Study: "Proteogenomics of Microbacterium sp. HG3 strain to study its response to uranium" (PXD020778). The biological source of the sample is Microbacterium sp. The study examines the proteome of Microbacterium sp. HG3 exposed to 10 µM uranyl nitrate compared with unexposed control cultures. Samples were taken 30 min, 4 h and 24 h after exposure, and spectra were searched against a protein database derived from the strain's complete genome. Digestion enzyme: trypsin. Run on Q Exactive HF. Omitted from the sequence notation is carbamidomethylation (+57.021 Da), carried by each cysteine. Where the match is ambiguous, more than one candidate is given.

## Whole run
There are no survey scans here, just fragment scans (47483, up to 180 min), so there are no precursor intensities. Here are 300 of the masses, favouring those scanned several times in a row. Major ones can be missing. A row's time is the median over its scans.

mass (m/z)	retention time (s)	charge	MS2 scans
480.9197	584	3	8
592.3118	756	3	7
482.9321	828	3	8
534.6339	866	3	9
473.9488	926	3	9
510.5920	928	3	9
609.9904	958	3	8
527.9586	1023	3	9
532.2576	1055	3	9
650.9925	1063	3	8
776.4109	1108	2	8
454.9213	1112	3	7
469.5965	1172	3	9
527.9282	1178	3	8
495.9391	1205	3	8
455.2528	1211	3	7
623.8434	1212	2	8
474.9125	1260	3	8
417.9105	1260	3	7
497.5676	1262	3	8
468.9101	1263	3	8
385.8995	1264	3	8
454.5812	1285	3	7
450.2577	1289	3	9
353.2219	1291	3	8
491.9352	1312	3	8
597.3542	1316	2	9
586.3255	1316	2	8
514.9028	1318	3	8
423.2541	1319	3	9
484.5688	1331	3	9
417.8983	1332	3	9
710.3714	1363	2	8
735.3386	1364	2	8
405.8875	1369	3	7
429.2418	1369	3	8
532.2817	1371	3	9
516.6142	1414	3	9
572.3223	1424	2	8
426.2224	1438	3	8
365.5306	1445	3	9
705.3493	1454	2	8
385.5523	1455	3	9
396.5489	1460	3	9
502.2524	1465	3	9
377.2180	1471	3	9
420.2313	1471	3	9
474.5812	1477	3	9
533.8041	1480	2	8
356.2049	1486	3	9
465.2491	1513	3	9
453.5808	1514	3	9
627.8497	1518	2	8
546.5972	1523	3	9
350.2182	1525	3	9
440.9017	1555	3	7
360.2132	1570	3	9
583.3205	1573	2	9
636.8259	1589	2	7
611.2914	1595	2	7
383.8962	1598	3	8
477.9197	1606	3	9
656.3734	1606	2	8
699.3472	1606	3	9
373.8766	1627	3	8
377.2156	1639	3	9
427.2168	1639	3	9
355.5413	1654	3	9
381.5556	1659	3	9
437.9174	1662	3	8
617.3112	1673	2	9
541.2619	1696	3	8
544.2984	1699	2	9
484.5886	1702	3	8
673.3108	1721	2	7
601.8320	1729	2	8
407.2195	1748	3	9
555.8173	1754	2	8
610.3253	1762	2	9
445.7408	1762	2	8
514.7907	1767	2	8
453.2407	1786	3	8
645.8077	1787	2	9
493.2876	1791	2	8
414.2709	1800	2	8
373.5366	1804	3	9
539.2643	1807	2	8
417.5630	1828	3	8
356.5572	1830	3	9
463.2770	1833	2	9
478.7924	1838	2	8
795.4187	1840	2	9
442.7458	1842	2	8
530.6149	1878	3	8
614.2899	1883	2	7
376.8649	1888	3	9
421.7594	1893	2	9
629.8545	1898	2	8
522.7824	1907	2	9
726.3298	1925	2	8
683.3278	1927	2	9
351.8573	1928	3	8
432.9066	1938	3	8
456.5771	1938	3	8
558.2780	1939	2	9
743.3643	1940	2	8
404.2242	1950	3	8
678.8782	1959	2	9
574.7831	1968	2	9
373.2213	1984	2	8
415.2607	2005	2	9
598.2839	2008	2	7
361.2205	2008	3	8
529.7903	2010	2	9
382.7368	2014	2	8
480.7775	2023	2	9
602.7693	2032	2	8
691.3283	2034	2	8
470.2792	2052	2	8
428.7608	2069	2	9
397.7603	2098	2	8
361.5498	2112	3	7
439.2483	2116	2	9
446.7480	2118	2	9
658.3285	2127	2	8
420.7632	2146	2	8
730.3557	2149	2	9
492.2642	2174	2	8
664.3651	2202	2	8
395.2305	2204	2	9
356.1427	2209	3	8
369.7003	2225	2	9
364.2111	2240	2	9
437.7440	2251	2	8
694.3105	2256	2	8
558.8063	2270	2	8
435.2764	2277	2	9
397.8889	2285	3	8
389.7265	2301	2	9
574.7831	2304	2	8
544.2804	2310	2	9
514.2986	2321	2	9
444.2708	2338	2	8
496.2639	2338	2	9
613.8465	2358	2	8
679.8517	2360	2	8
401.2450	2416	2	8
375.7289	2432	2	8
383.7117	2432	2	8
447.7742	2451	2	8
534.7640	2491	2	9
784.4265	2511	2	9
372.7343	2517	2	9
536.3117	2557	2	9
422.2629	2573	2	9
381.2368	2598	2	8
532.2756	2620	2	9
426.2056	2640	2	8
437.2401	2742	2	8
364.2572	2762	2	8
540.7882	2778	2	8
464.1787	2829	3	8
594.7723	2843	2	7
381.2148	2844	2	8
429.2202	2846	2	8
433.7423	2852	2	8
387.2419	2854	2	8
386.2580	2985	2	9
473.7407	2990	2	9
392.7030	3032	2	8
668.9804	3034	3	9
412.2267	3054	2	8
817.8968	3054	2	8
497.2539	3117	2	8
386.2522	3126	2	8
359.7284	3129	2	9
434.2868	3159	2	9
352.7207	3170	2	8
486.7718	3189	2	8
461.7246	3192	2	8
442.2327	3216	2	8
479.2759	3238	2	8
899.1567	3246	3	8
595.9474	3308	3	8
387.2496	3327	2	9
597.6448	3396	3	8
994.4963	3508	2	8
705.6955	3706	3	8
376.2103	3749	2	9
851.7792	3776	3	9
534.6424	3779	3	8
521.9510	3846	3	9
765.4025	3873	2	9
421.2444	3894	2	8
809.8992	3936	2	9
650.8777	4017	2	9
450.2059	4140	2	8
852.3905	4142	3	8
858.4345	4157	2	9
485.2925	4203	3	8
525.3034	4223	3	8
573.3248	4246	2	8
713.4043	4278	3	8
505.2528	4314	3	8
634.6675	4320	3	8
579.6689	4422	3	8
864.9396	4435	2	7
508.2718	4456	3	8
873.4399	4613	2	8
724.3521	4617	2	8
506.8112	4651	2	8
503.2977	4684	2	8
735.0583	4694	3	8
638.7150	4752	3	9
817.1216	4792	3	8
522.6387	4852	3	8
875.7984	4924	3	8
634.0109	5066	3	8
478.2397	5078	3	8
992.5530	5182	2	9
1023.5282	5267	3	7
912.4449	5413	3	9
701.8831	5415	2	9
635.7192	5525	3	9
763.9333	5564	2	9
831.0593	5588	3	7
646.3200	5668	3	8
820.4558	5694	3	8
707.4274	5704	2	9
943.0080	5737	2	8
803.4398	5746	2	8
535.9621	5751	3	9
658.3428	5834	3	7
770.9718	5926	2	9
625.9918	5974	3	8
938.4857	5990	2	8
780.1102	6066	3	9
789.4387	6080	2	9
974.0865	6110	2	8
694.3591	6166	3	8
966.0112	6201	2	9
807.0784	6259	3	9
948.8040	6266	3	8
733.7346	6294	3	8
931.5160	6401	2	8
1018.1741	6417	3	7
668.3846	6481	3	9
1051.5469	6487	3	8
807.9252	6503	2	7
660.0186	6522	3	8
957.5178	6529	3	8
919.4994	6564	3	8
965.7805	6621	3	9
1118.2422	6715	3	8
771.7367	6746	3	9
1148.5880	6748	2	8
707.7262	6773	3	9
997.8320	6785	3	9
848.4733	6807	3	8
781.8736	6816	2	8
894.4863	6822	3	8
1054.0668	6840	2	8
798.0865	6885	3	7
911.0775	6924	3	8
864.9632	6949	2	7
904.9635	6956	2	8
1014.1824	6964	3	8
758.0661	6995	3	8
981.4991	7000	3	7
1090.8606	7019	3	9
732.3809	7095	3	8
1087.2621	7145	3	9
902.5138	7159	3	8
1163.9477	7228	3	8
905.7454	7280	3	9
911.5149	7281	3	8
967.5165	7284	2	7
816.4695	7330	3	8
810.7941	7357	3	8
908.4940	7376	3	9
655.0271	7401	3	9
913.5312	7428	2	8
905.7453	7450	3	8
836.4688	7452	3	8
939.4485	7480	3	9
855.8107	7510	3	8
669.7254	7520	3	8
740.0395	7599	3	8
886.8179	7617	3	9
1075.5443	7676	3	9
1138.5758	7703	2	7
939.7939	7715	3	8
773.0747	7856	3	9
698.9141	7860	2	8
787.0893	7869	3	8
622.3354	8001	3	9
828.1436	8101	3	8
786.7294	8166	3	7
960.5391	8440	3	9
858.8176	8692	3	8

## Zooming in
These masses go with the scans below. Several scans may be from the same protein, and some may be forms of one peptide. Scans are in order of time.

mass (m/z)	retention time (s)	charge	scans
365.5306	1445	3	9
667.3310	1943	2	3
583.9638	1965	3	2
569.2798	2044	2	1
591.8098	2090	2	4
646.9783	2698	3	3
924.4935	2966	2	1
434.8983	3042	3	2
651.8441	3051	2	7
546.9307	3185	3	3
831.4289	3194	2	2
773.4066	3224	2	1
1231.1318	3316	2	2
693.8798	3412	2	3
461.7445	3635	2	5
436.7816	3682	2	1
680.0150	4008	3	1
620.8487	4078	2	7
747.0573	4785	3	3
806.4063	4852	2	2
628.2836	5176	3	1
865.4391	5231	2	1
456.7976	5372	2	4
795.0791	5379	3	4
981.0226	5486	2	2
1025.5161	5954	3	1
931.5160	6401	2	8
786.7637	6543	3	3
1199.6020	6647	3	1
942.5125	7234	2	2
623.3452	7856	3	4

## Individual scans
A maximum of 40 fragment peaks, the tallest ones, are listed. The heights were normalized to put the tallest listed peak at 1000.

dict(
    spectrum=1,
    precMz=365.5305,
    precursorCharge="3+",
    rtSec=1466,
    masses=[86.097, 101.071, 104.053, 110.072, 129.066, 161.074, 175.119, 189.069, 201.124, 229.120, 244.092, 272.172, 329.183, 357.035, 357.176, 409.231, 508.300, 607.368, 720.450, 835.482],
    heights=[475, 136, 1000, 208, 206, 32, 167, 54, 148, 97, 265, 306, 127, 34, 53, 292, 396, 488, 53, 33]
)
Proposed peptide: MGADIVVHPR - 99%
Source protein: UDP-N-acetylglucosamine 1-carboxyvinyltransferase (murA, A0ACD4B1I0, Microbacterium maritypicum)
Fragment assignments: [(86.097, "immonium L/I"), (101.071, "internal-GA-CO"), (104.053, "immonium M"), (110.072, "immonium H"), (129.066, "internal-GA"), (161.074, "a2+"), (175.119, "y1+"), (189.069, "b2+"), (201.124, "internal-DI-CO"), (229.120, "internal-DI"), (244.092, "internal-GAD"), (272.172, "y2+"), (357.176, "internal-GADI"), (409.231, "y3+"), (508.300, "y4+"), (607.368, "y5+"), (720.450, "y6+"), (835.482, "y7+")]

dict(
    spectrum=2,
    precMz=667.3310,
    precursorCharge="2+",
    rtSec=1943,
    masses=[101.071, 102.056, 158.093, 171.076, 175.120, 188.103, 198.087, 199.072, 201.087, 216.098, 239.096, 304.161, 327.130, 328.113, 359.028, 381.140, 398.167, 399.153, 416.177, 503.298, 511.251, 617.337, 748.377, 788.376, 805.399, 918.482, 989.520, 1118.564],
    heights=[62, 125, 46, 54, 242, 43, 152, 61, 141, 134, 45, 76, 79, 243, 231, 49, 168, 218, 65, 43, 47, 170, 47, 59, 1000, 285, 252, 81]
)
Proposed peptide: QSEAIGMNSIQR - 99%
Source protein: Bifunctional methylenetetrahydrofolate dehydrogenase/methenyltetrahydrofolate cyclohydrolase (NMQ05_05630, A0ACD4B923, Microbacterium maritypicum)
Fragment assignments: [(101.071, "a1+"), (102.056, "immonium E"), (158.093, "y1-NH3+"), (175.120, "y1+"), (188.103, "a2+"), (198.087, "b2-H2O+"), (199.072, "b2-NH3+"), (201.087, "internal-EA"), (216.098, "b2+"), (327.130, "b3-H2O+"), (328.113, "b3-NH3+"), (398.167, "b4-H2O+"), (399.153, "b4-NH3+"), (416.177, "b4+"), (503.298, "y4+"), (511.251, "b5-H2O+"), (617.337, "y5+"), (748.377, "y6+"), (788.376, "y7-NH3+"), (805.399, "y7+"), (918.482, "y8+"), (989.520, "y9+"), (1118.564, "y10+")]

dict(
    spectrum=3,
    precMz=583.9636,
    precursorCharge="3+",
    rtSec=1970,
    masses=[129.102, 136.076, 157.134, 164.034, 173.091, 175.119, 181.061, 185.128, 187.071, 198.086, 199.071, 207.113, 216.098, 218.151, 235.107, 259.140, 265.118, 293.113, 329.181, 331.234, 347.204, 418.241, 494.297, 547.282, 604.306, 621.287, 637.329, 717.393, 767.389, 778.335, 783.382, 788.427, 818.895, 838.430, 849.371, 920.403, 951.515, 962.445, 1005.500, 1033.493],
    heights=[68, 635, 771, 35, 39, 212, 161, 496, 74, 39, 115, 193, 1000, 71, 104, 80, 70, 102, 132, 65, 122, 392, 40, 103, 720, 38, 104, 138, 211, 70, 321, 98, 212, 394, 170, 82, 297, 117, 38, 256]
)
Proposed peptide: IAYEAREEALGEAATR - 99%
Fragment assignments: [(136.076, "immonium Y"), (157.134, "a2+"), (173.091, "internal-AT"), (175.119, "y1+"), (185.128, "b2+"), (187.071, "internal-GE"), (207.113, "internal-AY-CO"), (235.107, "internal-AY"), (259.140, "y2-NH3+"), (265.118, "internal-YE-CO"), (293.113, "internal-YE"), (347.204, "y3+"), (418.241, "y4+"), (547.282, "y5+"), (604.306, "y6+"), (637.329, "y12++"), (717.393, "y7+"), (783.382, "y14++"), (788.427, "y8+"), (818.895, "y15++"), (1005.500, "a9+"), (1033.493, "b9+")]

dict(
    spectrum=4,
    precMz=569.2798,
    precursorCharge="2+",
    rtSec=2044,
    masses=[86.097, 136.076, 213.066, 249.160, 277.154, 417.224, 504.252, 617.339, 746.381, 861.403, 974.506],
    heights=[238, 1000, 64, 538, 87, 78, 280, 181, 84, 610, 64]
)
Proposed peptide: YLDELSGGQR - 99%
Source protein: ATP-binding cassette domain-containing protein (NMQ05_03535, A0ACD4B8B4, Microbacterium maritypicum)
Fragment assignments: [(86.097, "immonium L/I"), (136.076, "immonium Y"), (249.160, "a2+"), (277.154, "b2+"), (417.224, "y4+"), (504.252, "y5+"), (617.339, "y6+"), (746.381, "y7+"), (861.403, "y8+"), (974.506, "y9+")]

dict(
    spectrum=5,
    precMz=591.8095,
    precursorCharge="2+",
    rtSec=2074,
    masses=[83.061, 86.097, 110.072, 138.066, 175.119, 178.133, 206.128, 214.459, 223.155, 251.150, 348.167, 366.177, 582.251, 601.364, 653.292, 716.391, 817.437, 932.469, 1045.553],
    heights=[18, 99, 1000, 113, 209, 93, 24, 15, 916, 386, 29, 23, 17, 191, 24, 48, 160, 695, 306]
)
Proposed peptide: HIDTDAILER - 75%; alternatively HLDTDAILER - 25%
The I/L forms fit the peaks equally well.
Source protein: Bifunctional methylenetetrahydrofolate dehydrogenase/methenyltetrahydrofolate cyclohydrolase (NMQ05_05630, A0ACD4B923, Microbacterium maritypicum)
Fragment assignments, taking the likeliest candidate: [(86.097, "immonium L/I"), (110.072, "immonium H"), (175.119, "y1+"), (223.155, "a2+"), (251.150, "b2+"), (348.167, "b3-H2O+"), (366.177, "b3+"), (582.251, "b5+"), (601.364, "y5+"), (653.292, "b6+"), (716.391, "y6+"), (817.437, "y7+"), (932.469, "y8+"), (1045.553, "y9+")]

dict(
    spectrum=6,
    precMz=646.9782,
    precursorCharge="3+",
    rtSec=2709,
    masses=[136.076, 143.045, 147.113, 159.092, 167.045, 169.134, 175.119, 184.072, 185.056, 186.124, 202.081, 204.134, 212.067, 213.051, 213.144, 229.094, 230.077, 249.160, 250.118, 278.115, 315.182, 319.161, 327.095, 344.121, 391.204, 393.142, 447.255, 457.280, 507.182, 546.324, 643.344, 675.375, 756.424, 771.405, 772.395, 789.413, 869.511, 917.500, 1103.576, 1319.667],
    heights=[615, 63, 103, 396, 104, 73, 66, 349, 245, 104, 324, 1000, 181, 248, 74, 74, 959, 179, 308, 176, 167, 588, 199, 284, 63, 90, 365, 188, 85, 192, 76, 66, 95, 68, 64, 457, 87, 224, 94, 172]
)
Proposed peptide: NDNYLSEWKNEVKDGK - 99%
Source protein: ABC transporter family substrate-binding protein (F6W70_09620, A0AAD4A024, Microbacterium maritypicum)
Fragment assignments: [(136.076, "immonium Y"), (147.113, "y1+"), (159.092, "immonium W"), (186.124, "y2-H2O+"), (202.081, "a2+"), (204.134, "y2+"), (212.067, "b2-H2O+"), (213.051, "b2-NH3+"), (230.077, "b2+"), (250.118, "internal-NY-CO"), (278.115, "internal-NY"), (315.182, "internal-WK"), (319.161, "y3+"), (327.095, "b3-NH3+"), (344.121, "b3+"), (393.142, "internal-DNY"), (447.255, "y4+"), (507.182, "b4+"), (546.324, "y5+"), (675.375, "y6+"), (771.405, "y7-H2O+"), (772.395, "y7-NH3+"), (789.413, "y7+"), (917.500, "y8+"), (1103.576, "y9+"), (1319.667, "y11+")]
Probable second peptide in the scan: NNPVLIGEPGVGK/2 at m/z 647.36, with b2+ 229.094, y5+ 457.280, y7+ 643.344, y8+ 756.424, y9+ 869.511

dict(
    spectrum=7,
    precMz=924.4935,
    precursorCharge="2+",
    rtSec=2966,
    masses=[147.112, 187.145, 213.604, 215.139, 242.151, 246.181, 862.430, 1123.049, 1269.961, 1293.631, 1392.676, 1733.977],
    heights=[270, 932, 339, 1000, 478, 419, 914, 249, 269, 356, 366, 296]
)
Proposed peptide: TILQVDSTKPQFEDVK - 90%
Source protein: ABC transporter family substrate-binding protein (F6W70_09620, A0AAD4A024, Microbacterium maritypicum)
Fragment assignments: [(147.112, "y1+"), (187.145, "a2+"), (215.139, "b2+"), (242.151, "internal-LQ"), (246.181, "y2+"), (862.430, "y7+"), (1293.631, "y11+")]

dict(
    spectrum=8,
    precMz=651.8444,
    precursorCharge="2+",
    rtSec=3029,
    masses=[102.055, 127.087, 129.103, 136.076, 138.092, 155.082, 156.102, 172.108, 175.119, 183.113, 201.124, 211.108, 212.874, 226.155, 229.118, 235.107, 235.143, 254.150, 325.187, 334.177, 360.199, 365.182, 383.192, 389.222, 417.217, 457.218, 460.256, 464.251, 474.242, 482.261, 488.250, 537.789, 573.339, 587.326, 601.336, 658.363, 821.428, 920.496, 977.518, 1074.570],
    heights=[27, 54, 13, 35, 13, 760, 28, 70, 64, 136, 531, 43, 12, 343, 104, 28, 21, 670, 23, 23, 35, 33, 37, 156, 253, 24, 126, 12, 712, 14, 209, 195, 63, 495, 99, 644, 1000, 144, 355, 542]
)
Proposed peptide: EVPGVYALGGGGAR - 99%
Source protein: Asp23/Gls24 family envelope stress response protein (F6W70_00595, A0AAD3ZZ12, Microbacterium maritypicum)
Fragment assignments: [(102.055, "a1+"), (127.087, "internal-PG-CO"), (136.076, "immonium Y"), (155.082, "internal-PG"), (175.119, "y1+"), (201.124, "a2+"), (211.108, "b2-H2O+"), (229.118, "b2+"), (235.107, "internal-YA"), (254.150, "internal-VPG"), (334.177, "internal-VYA"), (360.199, "y4+"), (365.182, "b4-H2O+"), (383.192, "b4+"), (417.217, "y5+"), (457.218, "y6-NH3+"), (464.251, "b5-H2O+"), (474.242, "y6+"), (482.261, "b5+"), (488.250, "internal-PGVYA"), (537.789, "y12++"), (587.326, "y7+"), (601.336, "internal-PGVYAL"), (658.363, "y8+"), (821.428, "y9+"), (920.496, "y10+"), (977.518, "y11+"), (1074.570, "y12+")]

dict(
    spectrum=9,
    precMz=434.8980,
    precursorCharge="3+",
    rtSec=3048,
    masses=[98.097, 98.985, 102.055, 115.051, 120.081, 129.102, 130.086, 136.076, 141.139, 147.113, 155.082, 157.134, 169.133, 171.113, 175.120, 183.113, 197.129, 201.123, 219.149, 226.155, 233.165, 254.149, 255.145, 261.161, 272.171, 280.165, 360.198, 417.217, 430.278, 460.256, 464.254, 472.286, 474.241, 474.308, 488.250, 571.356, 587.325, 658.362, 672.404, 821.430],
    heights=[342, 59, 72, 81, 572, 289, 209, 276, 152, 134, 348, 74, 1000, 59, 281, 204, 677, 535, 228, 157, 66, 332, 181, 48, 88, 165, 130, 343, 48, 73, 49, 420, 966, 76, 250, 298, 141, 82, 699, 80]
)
Same neutral mass as scan 8, in a different charge state and at about the same time. Shared peaks include scan 8's y1+, y4+, y5+, y6+, y7+, y8+ and y9+.
Proposed peptide: EVPGVYALGGGGAR - 99%
Source protein: Asp23/Gls24 family envelope stress response protein (F6W70_00595, A0AAD3ZZ12, Microbacterium maritypicum)
Fragment assignments: [(102.055, "a1+"), (136.076, "immonium Y"), (175.120, "y1+"), (201.123, "a2+"), (254.149, "internal-VPG"), (360.198, "y4+"), (417.217, "y5+"), (464.254, "b5-H2O+"), (474.241, "y6+"), (488.250, "internal-PGVYA"), (587.325, "y7+"), (658.362, "y8+"), (821.430, "y9+")]

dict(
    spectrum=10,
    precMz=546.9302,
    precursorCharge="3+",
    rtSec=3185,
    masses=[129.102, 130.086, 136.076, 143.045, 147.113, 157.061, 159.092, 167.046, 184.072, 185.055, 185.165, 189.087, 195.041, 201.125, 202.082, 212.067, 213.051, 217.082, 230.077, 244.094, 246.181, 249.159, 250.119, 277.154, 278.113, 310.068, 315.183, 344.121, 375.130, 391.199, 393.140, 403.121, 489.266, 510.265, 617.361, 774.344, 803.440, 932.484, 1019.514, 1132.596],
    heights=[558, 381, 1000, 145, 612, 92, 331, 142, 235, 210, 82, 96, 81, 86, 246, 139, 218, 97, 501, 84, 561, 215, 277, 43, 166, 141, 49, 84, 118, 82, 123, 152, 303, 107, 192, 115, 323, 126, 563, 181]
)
Against scan 6, the neutral mass is about 300.14 Da lighter. Recurring here: that scan's b2+, b3+ and y1+. Moved by the same mass: scan 6's y5+ to 246.181 (y2+ here), y7+ to 489.266 (y4+ here), y8+ to 617.361 (y5+ here), y9+ to 803.440 (y6+ here), y11+ to 1019.514 (y8+ here).
Proposed peptide: NDNYLSEWKNEVK - 99%
Source protein: ABC transporter family substrate-binding protein (F6W70_09620, A0AAD4A024, Microbacterium maritypicum)
Fragment assignments: [(129.102, "y1-H2O+"), (130.086, "y1-NH3+"), (136.076, "immonium Y"), (147.113, "y1+"), (159.092, "immonium W"), (189.087, "internal-SE-CO"), (201.125, "internal-LS"), (202.082, "a2+"), (212.067, "b2-H2O+"), (213.051, "b2-NH3+"), (217.082, "internal-SE"), (230.077, "b2+"), (244.094, "internal-NE"), (246.181, "y2+"), (249.159, "internal-YL-CO"), (250.119, "internal-NY-CO"), (277.154, "internal-YL"), (278.113, "internal-NY"), (315.183, "internal-WK"), (344.121, "b3+"), (391.199, "internal-NYL"), (393.140, "internal-DNY"), (489.266, "y4+"), (510.265, "y8++"), (617.361, "y5+"), (803.440, "y6+"), (932.484, "y7+"), (1019.514, "y8+"), (1132.596, "y9+")]

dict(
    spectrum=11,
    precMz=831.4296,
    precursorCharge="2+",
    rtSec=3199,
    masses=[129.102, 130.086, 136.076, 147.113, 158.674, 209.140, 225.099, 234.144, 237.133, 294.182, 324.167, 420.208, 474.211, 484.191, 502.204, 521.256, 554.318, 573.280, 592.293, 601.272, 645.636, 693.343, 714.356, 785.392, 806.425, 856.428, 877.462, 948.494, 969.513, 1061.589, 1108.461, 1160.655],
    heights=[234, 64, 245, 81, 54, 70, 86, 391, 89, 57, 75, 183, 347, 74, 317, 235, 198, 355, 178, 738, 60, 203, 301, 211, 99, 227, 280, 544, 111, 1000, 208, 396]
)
Proposed peptide: GGYSHVIAALTATGESK - 99%
Source protein: UDP-N-acetylglucosamine 1-carboxyvinyltransferase (murA, A0ACD4B1I0, Microbacterium maritypicum)
Fragment assignments: [(129.102, "y1-H2O+"), (130.086, "y1-NH3+"), (136.076, "immonium Y"), (147.113, "y1+"), (209.140, "internal-HV-CO"), (225.099, "internal-SH"), (234.144, "y2+"), (237.133, "internal-HV"), (324.167, "internal-SHV"), (420.208, "y4+"), (474.211, "a5+"), (484.191, "b5-H2O+"), (502.204, "b5+"), (521.256, "y5+"), (573.280, "a6+"), (592.293, "y6+"), (601.272, "b6+"), (693.343, "y7+"), (714.356, "b7+"), (785.392, "b8+"), (806.425, "y8+"), (856.428, "b9+"), (877.462, "y9+"), (948.494, "y10+"), (969.513, "b10+"), (1061.589, "y11+"), (1160.655, "y12+")]

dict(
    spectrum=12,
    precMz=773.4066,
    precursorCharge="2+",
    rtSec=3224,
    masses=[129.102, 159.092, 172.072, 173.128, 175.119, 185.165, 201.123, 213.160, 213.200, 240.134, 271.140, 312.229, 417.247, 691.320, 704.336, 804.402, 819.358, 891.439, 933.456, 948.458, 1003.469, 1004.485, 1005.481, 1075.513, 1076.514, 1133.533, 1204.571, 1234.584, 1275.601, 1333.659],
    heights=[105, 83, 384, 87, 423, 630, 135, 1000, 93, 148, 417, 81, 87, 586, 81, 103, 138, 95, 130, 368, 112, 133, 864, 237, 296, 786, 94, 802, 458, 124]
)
Proposed peptide: VLVTGAGGSIGGELCR - 99%
Fragment assignments: [(173.128, "internal-VT-CO"), (175.119, "y1+"), (185.165, "a2+"), (201.123, "internal-VT"), (213.160, "b2+"), (312.229, "b3+"), (691.320, "y6+"), (804.402, "y7+"), (891.439, "y8+"), (948.458, "y9+"), (1005.481, "y10+"), (1076.514, "y11+"), (1133.533, "y12+"), (1234.584, "y13+"), (1333.659, "y14+")]

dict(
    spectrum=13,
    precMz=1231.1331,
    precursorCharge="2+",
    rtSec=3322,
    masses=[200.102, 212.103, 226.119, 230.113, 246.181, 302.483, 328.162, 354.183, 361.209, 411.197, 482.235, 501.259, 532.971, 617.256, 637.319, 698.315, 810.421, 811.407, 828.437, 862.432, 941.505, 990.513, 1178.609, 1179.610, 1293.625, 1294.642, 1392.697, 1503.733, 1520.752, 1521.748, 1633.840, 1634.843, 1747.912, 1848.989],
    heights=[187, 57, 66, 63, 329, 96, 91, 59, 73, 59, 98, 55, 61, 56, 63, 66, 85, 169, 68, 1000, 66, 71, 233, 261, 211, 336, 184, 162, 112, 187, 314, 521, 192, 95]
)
Against scan 7, the neutral mass is about 613.28 Da heavier. The peaks in common include that scan's y2+, y7+ and y11+.
Proposed peptide: AQQTANTILQVDSTKPQFEDVK - 99%
Source protein: ABC transporter family substrate-binding protein (F6W70_09620, A0AAD4A024, Microbacterium maritypicum)
Fragment assignments: [(200.102, "b2+"), (212.103, "internal-QT-H2O"), (226.119, "internal-PQ"), (230.113, "internal-QT"), (246.181, "y2+"), (328.162, "b3+"), (361.209, "y3+"), (411.197, "b4-H2O+"), (482.235, "b5-H2O+"), (617.256, "internal-PQFED"), (637.319, "y5+"), (698.315, "b7-NH3+"), (810.421, "b8-H2O+"), (862.432, "y7+"), (941.505, "b9+"), (990.513, "y8+"), (1178.609, "y10+"), (1179.610, "y10+ 13C"), (1293.625, "y11+"), (1392.697, "y12+"), (1503.733, "y13-NH3+"), (1520.752, "y13+"), (1521.748, "y13+ 13C"), (1633.840, "y14+"), (1634.843, "y14+ 13C")]

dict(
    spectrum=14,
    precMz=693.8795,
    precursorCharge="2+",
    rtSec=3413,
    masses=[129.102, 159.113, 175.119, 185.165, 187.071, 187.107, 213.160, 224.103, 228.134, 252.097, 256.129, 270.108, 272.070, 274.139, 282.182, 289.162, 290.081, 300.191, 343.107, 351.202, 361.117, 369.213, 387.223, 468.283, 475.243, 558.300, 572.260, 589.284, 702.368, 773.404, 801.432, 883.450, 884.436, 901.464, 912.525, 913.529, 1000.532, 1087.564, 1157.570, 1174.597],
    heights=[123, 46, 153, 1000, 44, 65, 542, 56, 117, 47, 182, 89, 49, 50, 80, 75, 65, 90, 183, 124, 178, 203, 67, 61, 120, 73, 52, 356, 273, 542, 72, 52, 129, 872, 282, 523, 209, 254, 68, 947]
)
Proposed peptide: LVSSVQAINWNR - 99%
Source protein: Class 1b ribonucleoside-diphosphate reductase subunit beta (nrdF, A0ACD4B3N1, Microbacterium maritypicum)
Fragment assignments: [(159.113, "internal-VS-CO"), (175.119, "y1+"), (185.165, "a2+"), (187.107, "internal-VS"), (213.160, "b2+"), (228.134, "internal-VQ"), (256.129, "internal-VSS-H2O"), (274.139, "internal-VSS"), (282.182, "b3-H2O+"), (289.162, "y2+"), (300.191, "b3+"), (369.213, "b4-H2O+"), (387.223, "b4+"), (468.283, "b5-H2O+"), (475.243, "y3+"), (572.260, "y4-NH3+"), (589.284, "y4+"), (702.368, "y5+"), (773.404, "y6+"), (884.436, "y7-NH3+"), (901.464, "y7+"), (1000.532, "y8+"), (1087.564, "y9+"), (1157.570, "y10-NH3+"), (1174.597, "y10+")]

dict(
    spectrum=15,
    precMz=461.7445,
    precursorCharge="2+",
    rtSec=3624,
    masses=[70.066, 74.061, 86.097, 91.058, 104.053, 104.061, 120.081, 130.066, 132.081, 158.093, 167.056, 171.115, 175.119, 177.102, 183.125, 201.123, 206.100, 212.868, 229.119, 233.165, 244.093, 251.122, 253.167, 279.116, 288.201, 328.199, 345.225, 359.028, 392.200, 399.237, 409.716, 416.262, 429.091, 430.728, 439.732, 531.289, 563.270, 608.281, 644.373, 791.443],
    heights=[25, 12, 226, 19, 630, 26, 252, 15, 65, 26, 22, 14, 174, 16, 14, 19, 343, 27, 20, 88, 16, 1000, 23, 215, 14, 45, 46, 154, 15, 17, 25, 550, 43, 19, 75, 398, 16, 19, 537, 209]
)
Proposed peptide: MFLDAGIR - 99%
Source protein: UDP-N-acetylmuramate--L-alanine ligase (murC, A0AAD3X627, Microbacterium maritypicum)
Fragment assignments: [(86.097, "immonium L/I"), (104.053, "immonium M"), (120.081, "immonium F"), (158.093, "y1-NH3+"), (171.115, "internal-GI"), (175.119, "y1+"), (201.123, "internal-LD-CO"), (229.119, "internal-LD"), (244.093, "internal-DAG"), (251.122, "a2+"), (279.116, "b2+"), (288.201, "y2+"), (328.199, "y3-NH3+"), (345.225, "y3+"), (392.200, "b3+"), (399.237, "y4-NH3+"), (416.262, "y4+"), (531.289, "y5+"), (644.373, "y6+"), (791.443, "y7+")]

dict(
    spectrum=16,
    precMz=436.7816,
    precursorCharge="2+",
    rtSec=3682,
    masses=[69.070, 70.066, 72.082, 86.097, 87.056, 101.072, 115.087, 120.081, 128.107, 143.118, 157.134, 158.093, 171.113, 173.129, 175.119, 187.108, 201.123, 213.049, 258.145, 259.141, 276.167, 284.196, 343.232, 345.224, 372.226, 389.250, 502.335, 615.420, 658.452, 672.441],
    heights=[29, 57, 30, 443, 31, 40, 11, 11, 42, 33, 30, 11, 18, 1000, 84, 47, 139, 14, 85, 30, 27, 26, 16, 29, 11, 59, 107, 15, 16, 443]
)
Proposed peptide: SIGLLLTR - 99%
Source protein: Bifunctional methylenetetrahydrofolate dehydrogenase/methenyltetrahydrofolate cyclohydrolase (NMQ05_05630, A0ACD4B923, Microbacterium maritypicum)
Fragment assignments: [(86.097, "immonium L/I"), (143.118, "internal-IG-CO"), (158.093, "y1-NH3+"), (171.113, "internal-IG"), (173.129, "a2+"), (175.119, "y1+"), (201.123, "b2+"), (258.145, "b3+"), (259.141, "y2-NH3+"), (276.167, "y2+"), (284.196, "internal-IGL"), (372.226, "y3-NH3+"), (389.250, "y3+"), (502.335, "y4+"), (615.420, "y5+"), (672.441, "y6+")]

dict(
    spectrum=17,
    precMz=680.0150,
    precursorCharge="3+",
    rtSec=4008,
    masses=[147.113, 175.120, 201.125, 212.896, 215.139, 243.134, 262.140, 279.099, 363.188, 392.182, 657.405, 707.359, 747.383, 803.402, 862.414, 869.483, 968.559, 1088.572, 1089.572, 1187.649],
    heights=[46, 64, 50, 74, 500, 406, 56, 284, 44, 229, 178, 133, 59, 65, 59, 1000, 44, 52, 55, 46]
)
Proposed peptide: LEEPTSGHVIIDGVDLTDK - 90%
Fragment assignments: [(147.113, "y1+"), (215.139, "a2+"), (243.134, "b2+"), (262.140, "y2+"), (363.188, "y3+"), (747.383, "y7+"), (862.414, "y8+"), (1088.572, "y10+"), (1089.572, "y10+ 13C"), (1187.649, "y11+")]
Probable second peptide in the scan: YDIVPDANVVVR/2 at m/z 680.37, with y1+ 175.120, b2+ 279.099, b3+ 392.182, y6+ 657.405, y8+ 869.483, y9+ 968.559

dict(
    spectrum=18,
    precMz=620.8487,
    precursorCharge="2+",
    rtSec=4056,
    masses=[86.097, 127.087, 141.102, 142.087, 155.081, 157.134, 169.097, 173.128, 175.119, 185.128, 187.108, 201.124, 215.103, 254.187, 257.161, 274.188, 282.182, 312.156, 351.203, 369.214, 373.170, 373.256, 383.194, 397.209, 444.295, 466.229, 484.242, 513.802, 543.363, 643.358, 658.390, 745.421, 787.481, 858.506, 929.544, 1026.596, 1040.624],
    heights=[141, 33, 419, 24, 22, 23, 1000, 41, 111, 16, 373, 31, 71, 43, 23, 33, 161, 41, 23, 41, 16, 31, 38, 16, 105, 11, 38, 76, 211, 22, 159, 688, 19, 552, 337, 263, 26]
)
Proposed peptide: DVPAISDVAVVR - 99%
Source protein: UDP-N-acetylglucosamine 1-carboxyvinyltransferase (murA, A0ACD4B1I0, Microbacterium maritypicum)
Fragment assignments: [(86.097, "immonium L/I"), (141.102, "internal-PA-CO"), (157.134, "internal-AI-CO"), (169.097, "internal-PA"), (173.128, "internal-IS-CO"), (175.119, "y1+"), (185.128, "internal-AI"), (187.108, "a2+"), (201.124, "internal-IS"), (215.103, "b2+"), (257.161, "y2-NH3+"), (274.188, "y2+"), (282.182, "internal-PAI"), (312.156, "b3+"), (369.214, "internal-PAIS"), (373.170, "internal-SDVA"), (373.256, "y3+"), (383.194, "b4+"), (444.295, "y4+"), (484.242, "internal-PAISD"), (513.802, "y10++"), (543.363, "y5+"), (658.390, "y6+"), (745.421, "y7+"), (858.506, "y8+"), (929.544, "y9+"), (1026.596, "y10+")]

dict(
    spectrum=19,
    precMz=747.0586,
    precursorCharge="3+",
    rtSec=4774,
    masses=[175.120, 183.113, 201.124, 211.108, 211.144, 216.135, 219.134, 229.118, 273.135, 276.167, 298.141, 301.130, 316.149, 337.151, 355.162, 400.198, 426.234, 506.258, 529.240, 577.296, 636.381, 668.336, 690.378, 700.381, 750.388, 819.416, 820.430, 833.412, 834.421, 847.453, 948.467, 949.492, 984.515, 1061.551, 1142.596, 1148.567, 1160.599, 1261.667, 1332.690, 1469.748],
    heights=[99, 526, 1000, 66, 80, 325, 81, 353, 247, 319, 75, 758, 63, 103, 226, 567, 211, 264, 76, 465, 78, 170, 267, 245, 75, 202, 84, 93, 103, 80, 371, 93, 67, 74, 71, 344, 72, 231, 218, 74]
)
Proposed peptide: EVSGVLNAHALSIEELATETR - 99%
Fragment assignments: [(175.120, "y1+"), (201.124, "a2+"), (211.108, "b2-H2O+"), (229.118, "b2+"), (276.167, "y2+"), (298.141, "b3-H2O+"), (316.149, "b3+"), (355.162, "b4-H2O+"), (506.258, "y4+"), (577.296, "y5+"), (690.378, "y6+"), (819.416, "y7+"), (948.467, "y8+"), (1061.551, "y9+"), (1148.567, "y10+"), (1160.599, "b12-H2O+"), (1261.667, "y11+"), (1332.690, "y12+"), (1469.748, "y13+")]

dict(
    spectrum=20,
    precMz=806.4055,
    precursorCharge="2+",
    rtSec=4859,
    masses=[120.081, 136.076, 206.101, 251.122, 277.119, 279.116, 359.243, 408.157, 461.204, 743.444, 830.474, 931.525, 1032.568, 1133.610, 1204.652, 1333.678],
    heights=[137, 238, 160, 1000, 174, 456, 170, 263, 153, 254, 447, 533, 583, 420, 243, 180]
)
Proposed peptide: MFEATTTSGLVDALR - 99%
Fragment assignments: [(120.081, "immonium F"), (251.122, "a2+"), (277.119, "internal-FE"), (279.116, "b2+"), (359.243, "y3+"), (408.157, "b3+"), (743.444, "y7+"), (830.474, "y8+"), (931.525, "y9+"), (1032.568, "y10+"), (1133.610, "y11+"), (1204.652, "y12+"), (1333.678, "y13+")]

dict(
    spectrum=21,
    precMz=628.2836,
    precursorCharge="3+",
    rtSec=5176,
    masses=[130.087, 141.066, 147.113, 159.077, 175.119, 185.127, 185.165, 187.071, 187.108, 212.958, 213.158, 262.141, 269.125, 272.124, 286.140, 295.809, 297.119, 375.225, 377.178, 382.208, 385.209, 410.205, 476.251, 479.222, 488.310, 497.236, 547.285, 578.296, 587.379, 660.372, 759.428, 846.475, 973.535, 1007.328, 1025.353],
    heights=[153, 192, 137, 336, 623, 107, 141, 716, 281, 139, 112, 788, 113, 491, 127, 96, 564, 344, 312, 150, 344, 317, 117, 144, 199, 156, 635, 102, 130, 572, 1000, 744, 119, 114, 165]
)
Proposed peptide: not identified

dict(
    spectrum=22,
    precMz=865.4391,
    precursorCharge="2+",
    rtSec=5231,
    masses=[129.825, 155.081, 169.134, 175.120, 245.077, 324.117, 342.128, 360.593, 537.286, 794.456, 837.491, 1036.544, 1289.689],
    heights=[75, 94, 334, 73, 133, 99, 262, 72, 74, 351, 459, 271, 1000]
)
Proposed peptide: EDPVPGVTGELVSGAFR - 90%
Source protein: UDP-N-acetylmuramate--L-alanine ligase (murC, A0AAD3X627, Microbacterium maritypicum)
Fragment assignments: [(155.081, "internal-PG"), (175.120, "y1+"), (245.077, "b2+"), (324.117, "b3-H2O+"), (342.128, "b3+"), (1036.544, "y10+"), (1289.689, "y13+")]

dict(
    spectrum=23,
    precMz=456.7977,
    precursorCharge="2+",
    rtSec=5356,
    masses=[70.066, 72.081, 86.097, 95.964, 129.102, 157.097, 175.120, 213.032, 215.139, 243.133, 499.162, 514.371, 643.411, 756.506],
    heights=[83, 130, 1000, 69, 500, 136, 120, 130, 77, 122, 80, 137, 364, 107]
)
Proposed peptide: GVIELLLR - 99%
Source protein: Bifunctional methylenetetrahydrofolate dehydrogenase/methenyltetrahydrofolate cyclohydrolase (NMQ05_05630, A0ACD4B923, Microbacterium maritypicum)
Fragment assignments: [(72.081, "immonium V"), (86.097, "immonium L/I"), (129.102, "a2+"), (157.097, "b2+"), (175.120, "y1+"), (215.139, "internal-IE-CO"), (243.133, "internal-IE"), (514.371, "y4+"), (643.411, "y5+"), (756.506, "y6+")]

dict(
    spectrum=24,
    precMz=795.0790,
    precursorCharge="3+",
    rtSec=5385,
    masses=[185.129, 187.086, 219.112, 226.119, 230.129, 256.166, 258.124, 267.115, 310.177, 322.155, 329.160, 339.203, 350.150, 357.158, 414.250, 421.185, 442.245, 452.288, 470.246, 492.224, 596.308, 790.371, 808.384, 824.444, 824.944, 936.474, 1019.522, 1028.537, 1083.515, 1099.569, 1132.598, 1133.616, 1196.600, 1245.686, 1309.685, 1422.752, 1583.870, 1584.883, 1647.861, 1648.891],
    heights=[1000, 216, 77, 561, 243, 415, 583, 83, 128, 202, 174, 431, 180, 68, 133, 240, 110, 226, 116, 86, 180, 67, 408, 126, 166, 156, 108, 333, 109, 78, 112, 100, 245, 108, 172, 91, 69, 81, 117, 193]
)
Proposed peptide: IAAWYMPQIILM[Oxidation]KPDGTQYK - 99%
Source protein: ABC transporter family substrate-binding protein (F6W70_09620, A0AAD4A024, Microbacterium maritypicum)
Fragment assignments: [(185.129, "b2+"), (226.119, "internal-PQ"), (230.129, "internal-AW-CO"), (256.166, "b3+"), (258.124, "internal-AW"), (310.177, "y2+"), (322.155, "internal-WY-CO"), (329.160, "internal-AAW"), (339.203, "internal-PQI"), (350.150, "internal-WY"), (357.158, "internal-MPQ"), (414.250, "a4+"), (421.185, "internal-AWY"), (442.245, "b4+"), (452.288, "internal-PQII"), (470.246, "internal-MPQI"), (492.224, "internal-AAWY"), (596.308, "y5+"), (790.371, "y7-H2O+"), (808.384, "y7+"), (824.444, "y14++"), (824.944, "y14++ 13C"), (936.474, "y8+"), (1019.522, "y9-CH4SO+"), (1083.515, "y9+"), (1132.598, "y10-CH4SO+"), (1196.600, "y10+"), (1245.686, "y11-CH4SO+"), (1309.685, "y11+"), (1583.870, "y14-CH4SO+"), (1584.883, "y14-CH4SO+ 13C")]

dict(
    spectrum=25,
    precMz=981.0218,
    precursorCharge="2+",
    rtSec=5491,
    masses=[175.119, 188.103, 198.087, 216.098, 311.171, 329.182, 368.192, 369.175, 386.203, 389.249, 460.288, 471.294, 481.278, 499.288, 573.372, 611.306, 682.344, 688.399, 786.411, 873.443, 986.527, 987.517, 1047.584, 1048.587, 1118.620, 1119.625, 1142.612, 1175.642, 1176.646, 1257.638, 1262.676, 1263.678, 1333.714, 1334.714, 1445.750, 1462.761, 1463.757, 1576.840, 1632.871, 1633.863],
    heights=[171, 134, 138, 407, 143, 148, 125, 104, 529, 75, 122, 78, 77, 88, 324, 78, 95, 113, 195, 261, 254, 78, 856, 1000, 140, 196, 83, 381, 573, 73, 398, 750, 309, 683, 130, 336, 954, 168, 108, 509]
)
Proposed peptide: NTLGIEASGAPYVDLATLR - 99%
Source protein: ABC transporter substrate-binding protein (MLI01_17770, A0A4Y4B843, Microbacterium maritypicum)
Fragment assignments: [(175.119, "y1+"), (188.103, "a2+"), (198.087, "b2-H2O+"), (216.098, "b2+"), (311.171, "b3-H2O+"), (329.182, "b3+"), (368.192, "b4-H2O+"), (369.175, "b4-NH3+"), (386.203, "b4+"), (389.249, "y3+"), (460.288, "y4+"), (471.294, "a5+"), (481.278, "b5-H2O+"), (499.288, "b5+"), (573.372, "y5+"), (611.306, "b6-NH3+"), (682.344, "b7-NH3+"), (688.399, "y6+"), (1047.584, "y9+"), (1048.587, "y9+ 13C"), (1118.620, "y10+"), (1175.642, "y11+"), (1262.676, "y12+"), (1333.714, "y13+"), (1462.761, "y14+"), (1632.871, "y16+")]
Probable second peptide in the scan: RMDSLLTSTYSSETLDGVLSPNDTLAR/3 at m/z 981.48, with y7+ 786.411, y8+ 873.443, y9+ 986.527, y11+ 1142.612, y12+ 1257.638

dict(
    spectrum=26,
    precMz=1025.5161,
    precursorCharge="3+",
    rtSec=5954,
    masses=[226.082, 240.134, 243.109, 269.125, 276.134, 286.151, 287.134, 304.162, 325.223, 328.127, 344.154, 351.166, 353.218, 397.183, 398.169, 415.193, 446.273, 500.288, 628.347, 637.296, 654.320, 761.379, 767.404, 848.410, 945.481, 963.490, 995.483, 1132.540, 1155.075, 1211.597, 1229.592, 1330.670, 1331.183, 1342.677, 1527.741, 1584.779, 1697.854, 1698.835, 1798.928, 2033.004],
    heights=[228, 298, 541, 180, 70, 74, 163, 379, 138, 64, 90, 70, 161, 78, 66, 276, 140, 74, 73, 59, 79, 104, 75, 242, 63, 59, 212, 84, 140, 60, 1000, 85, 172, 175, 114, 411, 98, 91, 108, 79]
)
Proposed peptide: ATNQPAAIFQSFTIGGQLPHFSGEEGTLR - 99%
Source protein: ABC transporter substrate-binding protein (MLI01_17770, A0A4Y4B843, Microbacterium maritypicum)
Fragment assignments: [(240.134, "internal-PAA"), (243.109, "internal-NQ"), (269.125, "b3-H2O+"), (276.134, "internal-FQ"), (287.134, "b3+"), (344.154, "internal-TNQ"), (353.218, "internal-PAAI"), (397.183, "b4-H2O+"), (398.169, "b4-NH3+"), (415.193, "b4+"), (446.273, "y4+"), (500.288, "internal-PAAIF"), (628.347, "internal-PAAIFQ"), (637.296, "b7-NH3+"), (654.320, "b7+"), (761.379, "y7+"), (767.404, "b8+"), (848.410, "y8+"), (995.483, "y9+"), (1132.540, "y10+"), (1229.592, "y11+"), (1330.670, "y25++"), (1331.183, "y25++ 13C"), (1342.677, "y12+"), (1527.741, "y14+"), (1584.779, "y15+"), (1697.854, "y16+"), (2033.004, "y19+")]

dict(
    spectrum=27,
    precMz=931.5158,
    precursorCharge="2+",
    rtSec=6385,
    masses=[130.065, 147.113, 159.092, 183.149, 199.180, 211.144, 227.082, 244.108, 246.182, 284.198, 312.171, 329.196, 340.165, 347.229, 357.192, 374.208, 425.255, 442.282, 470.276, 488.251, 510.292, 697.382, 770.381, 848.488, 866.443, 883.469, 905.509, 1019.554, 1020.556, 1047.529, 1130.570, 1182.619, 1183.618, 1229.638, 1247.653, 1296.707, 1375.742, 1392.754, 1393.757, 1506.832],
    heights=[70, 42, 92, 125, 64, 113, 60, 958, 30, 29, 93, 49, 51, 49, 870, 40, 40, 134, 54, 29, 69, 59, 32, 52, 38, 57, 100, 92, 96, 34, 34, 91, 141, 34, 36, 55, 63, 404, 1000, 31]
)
Proposed peptide: WGLIPLYNGPQIYTVK - 99%
Source protein: ABC transporter family substrate-binding protein (F6W70_09620, A0AAD4A024, Microbacterium maritypicum)
Fragment assignments: [(147.113, "y1+"), (159.092, "immonium W"), (183.149, "internal-IP-CO"), (211.144, "internal-IP"), (244.108, "b2+"), (246.182, "y2+"), (284.198, "internal-GLI"), (329.196, "a3+"), (347.229, "y3+"), (357.192, "b3+"), (374.208, "internal-PLY"), (442.282, "a4+"), (470.276, "b4+"), (488.251, "internal-PLYN"), (510.292, "y4+"), (848.488, "y7+"), (905.509, "y8+"), (1019.554, "y9+"), (1020.556, "y9+ 13C"), (1182.619, "y10+"), (1392.754, "y12+")]

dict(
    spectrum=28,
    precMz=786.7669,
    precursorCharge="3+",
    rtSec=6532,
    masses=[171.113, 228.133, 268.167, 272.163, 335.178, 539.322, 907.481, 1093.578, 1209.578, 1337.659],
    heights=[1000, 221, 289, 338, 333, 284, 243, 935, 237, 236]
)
Proposed peptide: GITPGIATVLVGADPASQLYVGMK - 60%
Source protein: Bifunctional methylenetetrahydrofolate dehydrogenase/methenyltetrahydrofolate cyclohydrolase (NMQ05_05630, A0ACD4B923, Microbacterium maritypicum), if the peptide is right
Fragment assignments: [(171.113, "b2+"), (268.167, "internal-PGI"), (272.163, "b3+"), (335.178, "y3+"), (539.322, "b6+"), (907.481, "y8-H2O+"), (1093.578, "y10+")]

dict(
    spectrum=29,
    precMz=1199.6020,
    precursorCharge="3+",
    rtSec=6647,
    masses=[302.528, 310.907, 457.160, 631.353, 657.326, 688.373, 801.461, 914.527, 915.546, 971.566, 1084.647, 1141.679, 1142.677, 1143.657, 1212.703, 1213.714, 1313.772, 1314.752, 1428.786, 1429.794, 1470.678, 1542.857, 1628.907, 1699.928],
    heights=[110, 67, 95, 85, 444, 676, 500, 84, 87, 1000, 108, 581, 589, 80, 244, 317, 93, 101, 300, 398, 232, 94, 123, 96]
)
Proposed peptide: PKNTTDPEDDSLGVLDEAASLDTAGIGILGGTAQVR - 90%
Fragment assignments: [(457.160, "internal-DPED"), (631.353, "y6+"), (657.326, "b6+"), (688.373, "y7+"), (801.461, "y8+"), (914.527, "y9+"), (971.566, "y10+"), (1084.647, "y11+"), (1141.679, "y12+"), (1142.677, "y12+ 13C"), (1212.703, "y13+"), (1213.714, "y13+ 13C"), (1313.772, "y14+"), (1428.786, "y15+"), (1429.794, "y15+ 13C"), (1628.907, "y17+"), (1699.928, "y18+")]

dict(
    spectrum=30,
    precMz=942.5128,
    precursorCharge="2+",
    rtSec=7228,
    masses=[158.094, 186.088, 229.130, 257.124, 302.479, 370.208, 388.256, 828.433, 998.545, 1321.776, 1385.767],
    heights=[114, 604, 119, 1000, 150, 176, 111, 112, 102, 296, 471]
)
Proposed peptide: NAAIEPEIM[Oxidation]DLIAVLQK - 90%
Source protein: UDP-N-acetylglucosamine 1-carboxyvinyltransferase (murA, A0ACD4B1I0, Microbacterium maritypicum)
Fragment assignments: [(158.094, "a2+"), (186.088, "b2+"), (229.130, "a3+"), (257.124, "b3+"), (370.208, "b4+"), (388.256, "y3+"), (1321.776, "y12-CH4SO+"), (1385.767, "y12+")]

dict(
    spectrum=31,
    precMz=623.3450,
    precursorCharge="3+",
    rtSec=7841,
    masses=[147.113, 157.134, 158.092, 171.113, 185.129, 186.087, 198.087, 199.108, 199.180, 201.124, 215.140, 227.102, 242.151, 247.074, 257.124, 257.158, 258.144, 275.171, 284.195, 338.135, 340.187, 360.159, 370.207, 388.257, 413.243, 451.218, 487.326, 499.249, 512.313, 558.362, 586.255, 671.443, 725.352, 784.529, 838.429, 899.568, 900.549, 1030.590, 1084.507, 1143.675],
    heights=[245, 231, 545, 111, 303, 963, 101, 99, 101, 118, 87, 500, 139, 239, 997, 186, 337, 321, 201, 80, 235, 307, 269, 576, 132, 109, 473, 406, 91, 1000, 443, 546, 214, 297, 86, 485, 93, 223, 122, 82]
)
Compared with scan 30, the neutral mass is about 16.00 Da lighter. The peaks in common include that scan's b2+, b3+, b4+ and y3+.
Proposed peptide: NAAIEPEIMDLIAVLQK - 99%
Source protein: UDP-N-acetylglucosamine 1-carboxyvinyltransferase (murA, A0ACD4B1I0, Microbacterium maritypicum)
Fragment assignments: [(147.113, "y1+"), (157.134, "internal-AI-CO"), (158.092, "a2+"), (171.113, "internal-AV"), (185.129, "internal-AI"), (186.087, "b2+"), (199.108, "internal-EP-CO"), (227.102, "internal-EP"), (242.151, "internal-LQ"), (247.074, "internal-MD"), (257.124, "b3+"), (258.144, "y2-NH3+"), (275.171, "y2+"), (284.195, "internal-IAV"), (340.187, "internal-IEP"), (360.159, "internal-IMD"), (370.207, "b4+"), (388.257, "y3+"), (487.326, "y4+"), (499.249, "b5+"), (558.362, "y5+"), (586.255, "internal-PEIMD"), (671.443, "y6+"), (725.352, "b7+"), (784.529, "y7+"), (838.429, "b8+"), (899.568, "y8+"), (1030.590, "y9+"), (1084.507, "b10+"), (1143.675, "y10+")]

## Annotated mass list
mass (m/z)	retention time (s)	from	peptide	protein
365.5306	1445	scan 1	MGADIVVHPR	murA
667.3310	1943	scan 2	QSEAIGMNSIQR	Bifunctional methylenetetrahydrofolate dehydrogenase/methenyltetrahydrofolate cyclohydrolase (A0ACD4B923)
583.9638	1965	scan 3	IAYEAREEALGEAATR	-
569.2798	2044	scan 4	YLDELSGGQR	ATP-binding cassette domain-containing protein (A0ACD4B8B4)
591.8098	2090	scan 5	HIDTDAILER (I or L uncertain)	Bifunctional methylenetetrahydrofolate dehydrogenase/methenyltetrahydrofolate cyclohydrolase (A0ACD4B923)
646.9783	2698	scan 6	NDNYLSEWKNEVKDGK	ABC transporter family substrate-binding protein (A0AAD4A024)
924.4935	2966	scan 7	TILQVDSTKPQFEDVK	ABC transporter family substrate-binding protein (A0AAD4A024)
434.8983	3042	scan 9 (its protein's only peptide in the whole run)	EVPGVYALGGGGAR	Asp23/Gls24 family envelope stress response protein (A0AAD3ZZ12) (rests on one peptide)
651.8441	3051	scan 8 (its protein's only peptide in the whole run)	EVPGVYALGGGGAR	Asp23/Gls24 family envelope stress response protein (A0AAD3ZZ12) (rests on one peptide)
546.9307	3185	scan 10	NDNYLSEWKNEVK	ABC transporter family substrate-binding protein (A0AAD4A024)
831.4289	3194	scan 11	GGYSHVIAALTATGESK	murA
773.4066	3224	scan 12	VLVTGAGGSIGGELCR	-
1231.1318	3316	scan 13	AQQTANTILQVDSTKPQFEDVK	ABC transporter family substrate-binding protein (A0AAD4A024)
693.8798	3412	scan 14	LVSSVQAINWNR	nrdF
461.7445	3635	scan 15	MFLDAGIR	murC
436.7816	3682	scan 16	SIGLLLTR	Bifunctional methylenetetrahydrofolate dehydrogenase/methenyltetrahydrofolate cyclohydrolase (A0ACD4B923)
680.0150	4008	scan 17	LEEPTSGHVIIDGVDLTDK	-
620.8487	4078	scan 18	DVPAISDVAVVR	murA
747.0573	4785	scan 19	EVSGVLNAHALSIEELATETR	-
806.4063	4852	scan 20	MFEATTTSGLVDALR	-
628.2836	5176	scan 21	unassigned	-
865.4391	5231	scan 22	EDPVPGVTGELVSGAFR	murC
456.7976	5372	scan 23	GVIELLLR	Bifunctional methylenetetrahydrofolate dehydrogenase/methenyltetrahydrofolate cyclohydrolase (A0ACD4B923)
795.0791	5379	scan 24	IAAWYMPQIILM[Oxidation]KPDGTQYK	ABC transporter family substrate-binding protein (A0AAD4A024)
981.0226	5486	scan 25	NTLGIEASGAPYVDLATLR	ABC transporter substrate-binding protein (A0A4Y4B843)
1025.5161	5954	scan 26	ATNQPAAIFQSFTIGGQLPHFSGEEGTLR	ABC transporter substrate-binding protein (A0A4Y4B843)
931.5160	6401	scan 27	WGLIPLYNGPQIYTVK	ABC transporter family substrate-binding protein (A0AAD4A024)
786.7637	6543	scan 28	GITPGIATVLVGADPASQLYVGMK (uncertain)	Bifunctional methylenetetrahydrofolate dehydrogenase/methenyltetrahydrofolate cyclohydrolase (A0ACD4B923), if the peptide is right
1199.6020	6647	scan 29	PKNTTDPEDDSLGVLDEAASLDTAGIGILGGTAQVR	-
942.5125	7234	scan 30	NAAIEPEIM[Oxidation]DLIAVLQK	murA
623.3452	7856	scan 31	NAAIEPEIMDLIAVLQK	murA

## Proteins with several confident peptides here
- Scans 1, 11, 18, 30 and 31: 4 peptides of UDP-N-acetylglucosamine 1-carboxyvinyltransferase (murA, A0ACD4B1I0, Microbacterium maritypicum). These scans cover residues 60-71, 207-223, 363-372 and 410-426 of its 455 residues.
- Scans 2, 5, 16 and 23: 4 peptides of Bifunctional methylenetetrahydrofolate dehydrogenase/methenyltetrahydrofolate cyclohydrolase (NMQ05_05630, A0ACD4B923, Microbacterium maritypicum). These scans cover residues 56-67, 103-112, 148-155 and 177-184 of its 292 residues. Scan 28 may belong here too.
- Scans 6, 7, 10, 13, 24 and 27: 6 peptides of ABC transporter family substrate-binding protein (F6W70_09620, A0AAD4A024, Microbacterium maritypicum). These scans cover residues 86-121, 303-324 and 525-540 of its 569 residues.
- Scans 15 and 22: 2 peptides of UDP-N-acetylmuramate--L-alanine ligase (murC, A0AAD3X627, Microbacterium maritypicum). These scans cover residues 33-40 and 397-413 of its 466 residues.
- Scans 25 and 26: 2 peptides of ABC transporter substrate-binding protein (MLI01_17770, A0A4Y4B843, Microbacterium maritypicum). These scans cover residues 286-314 and 407-425 of its 547 residues.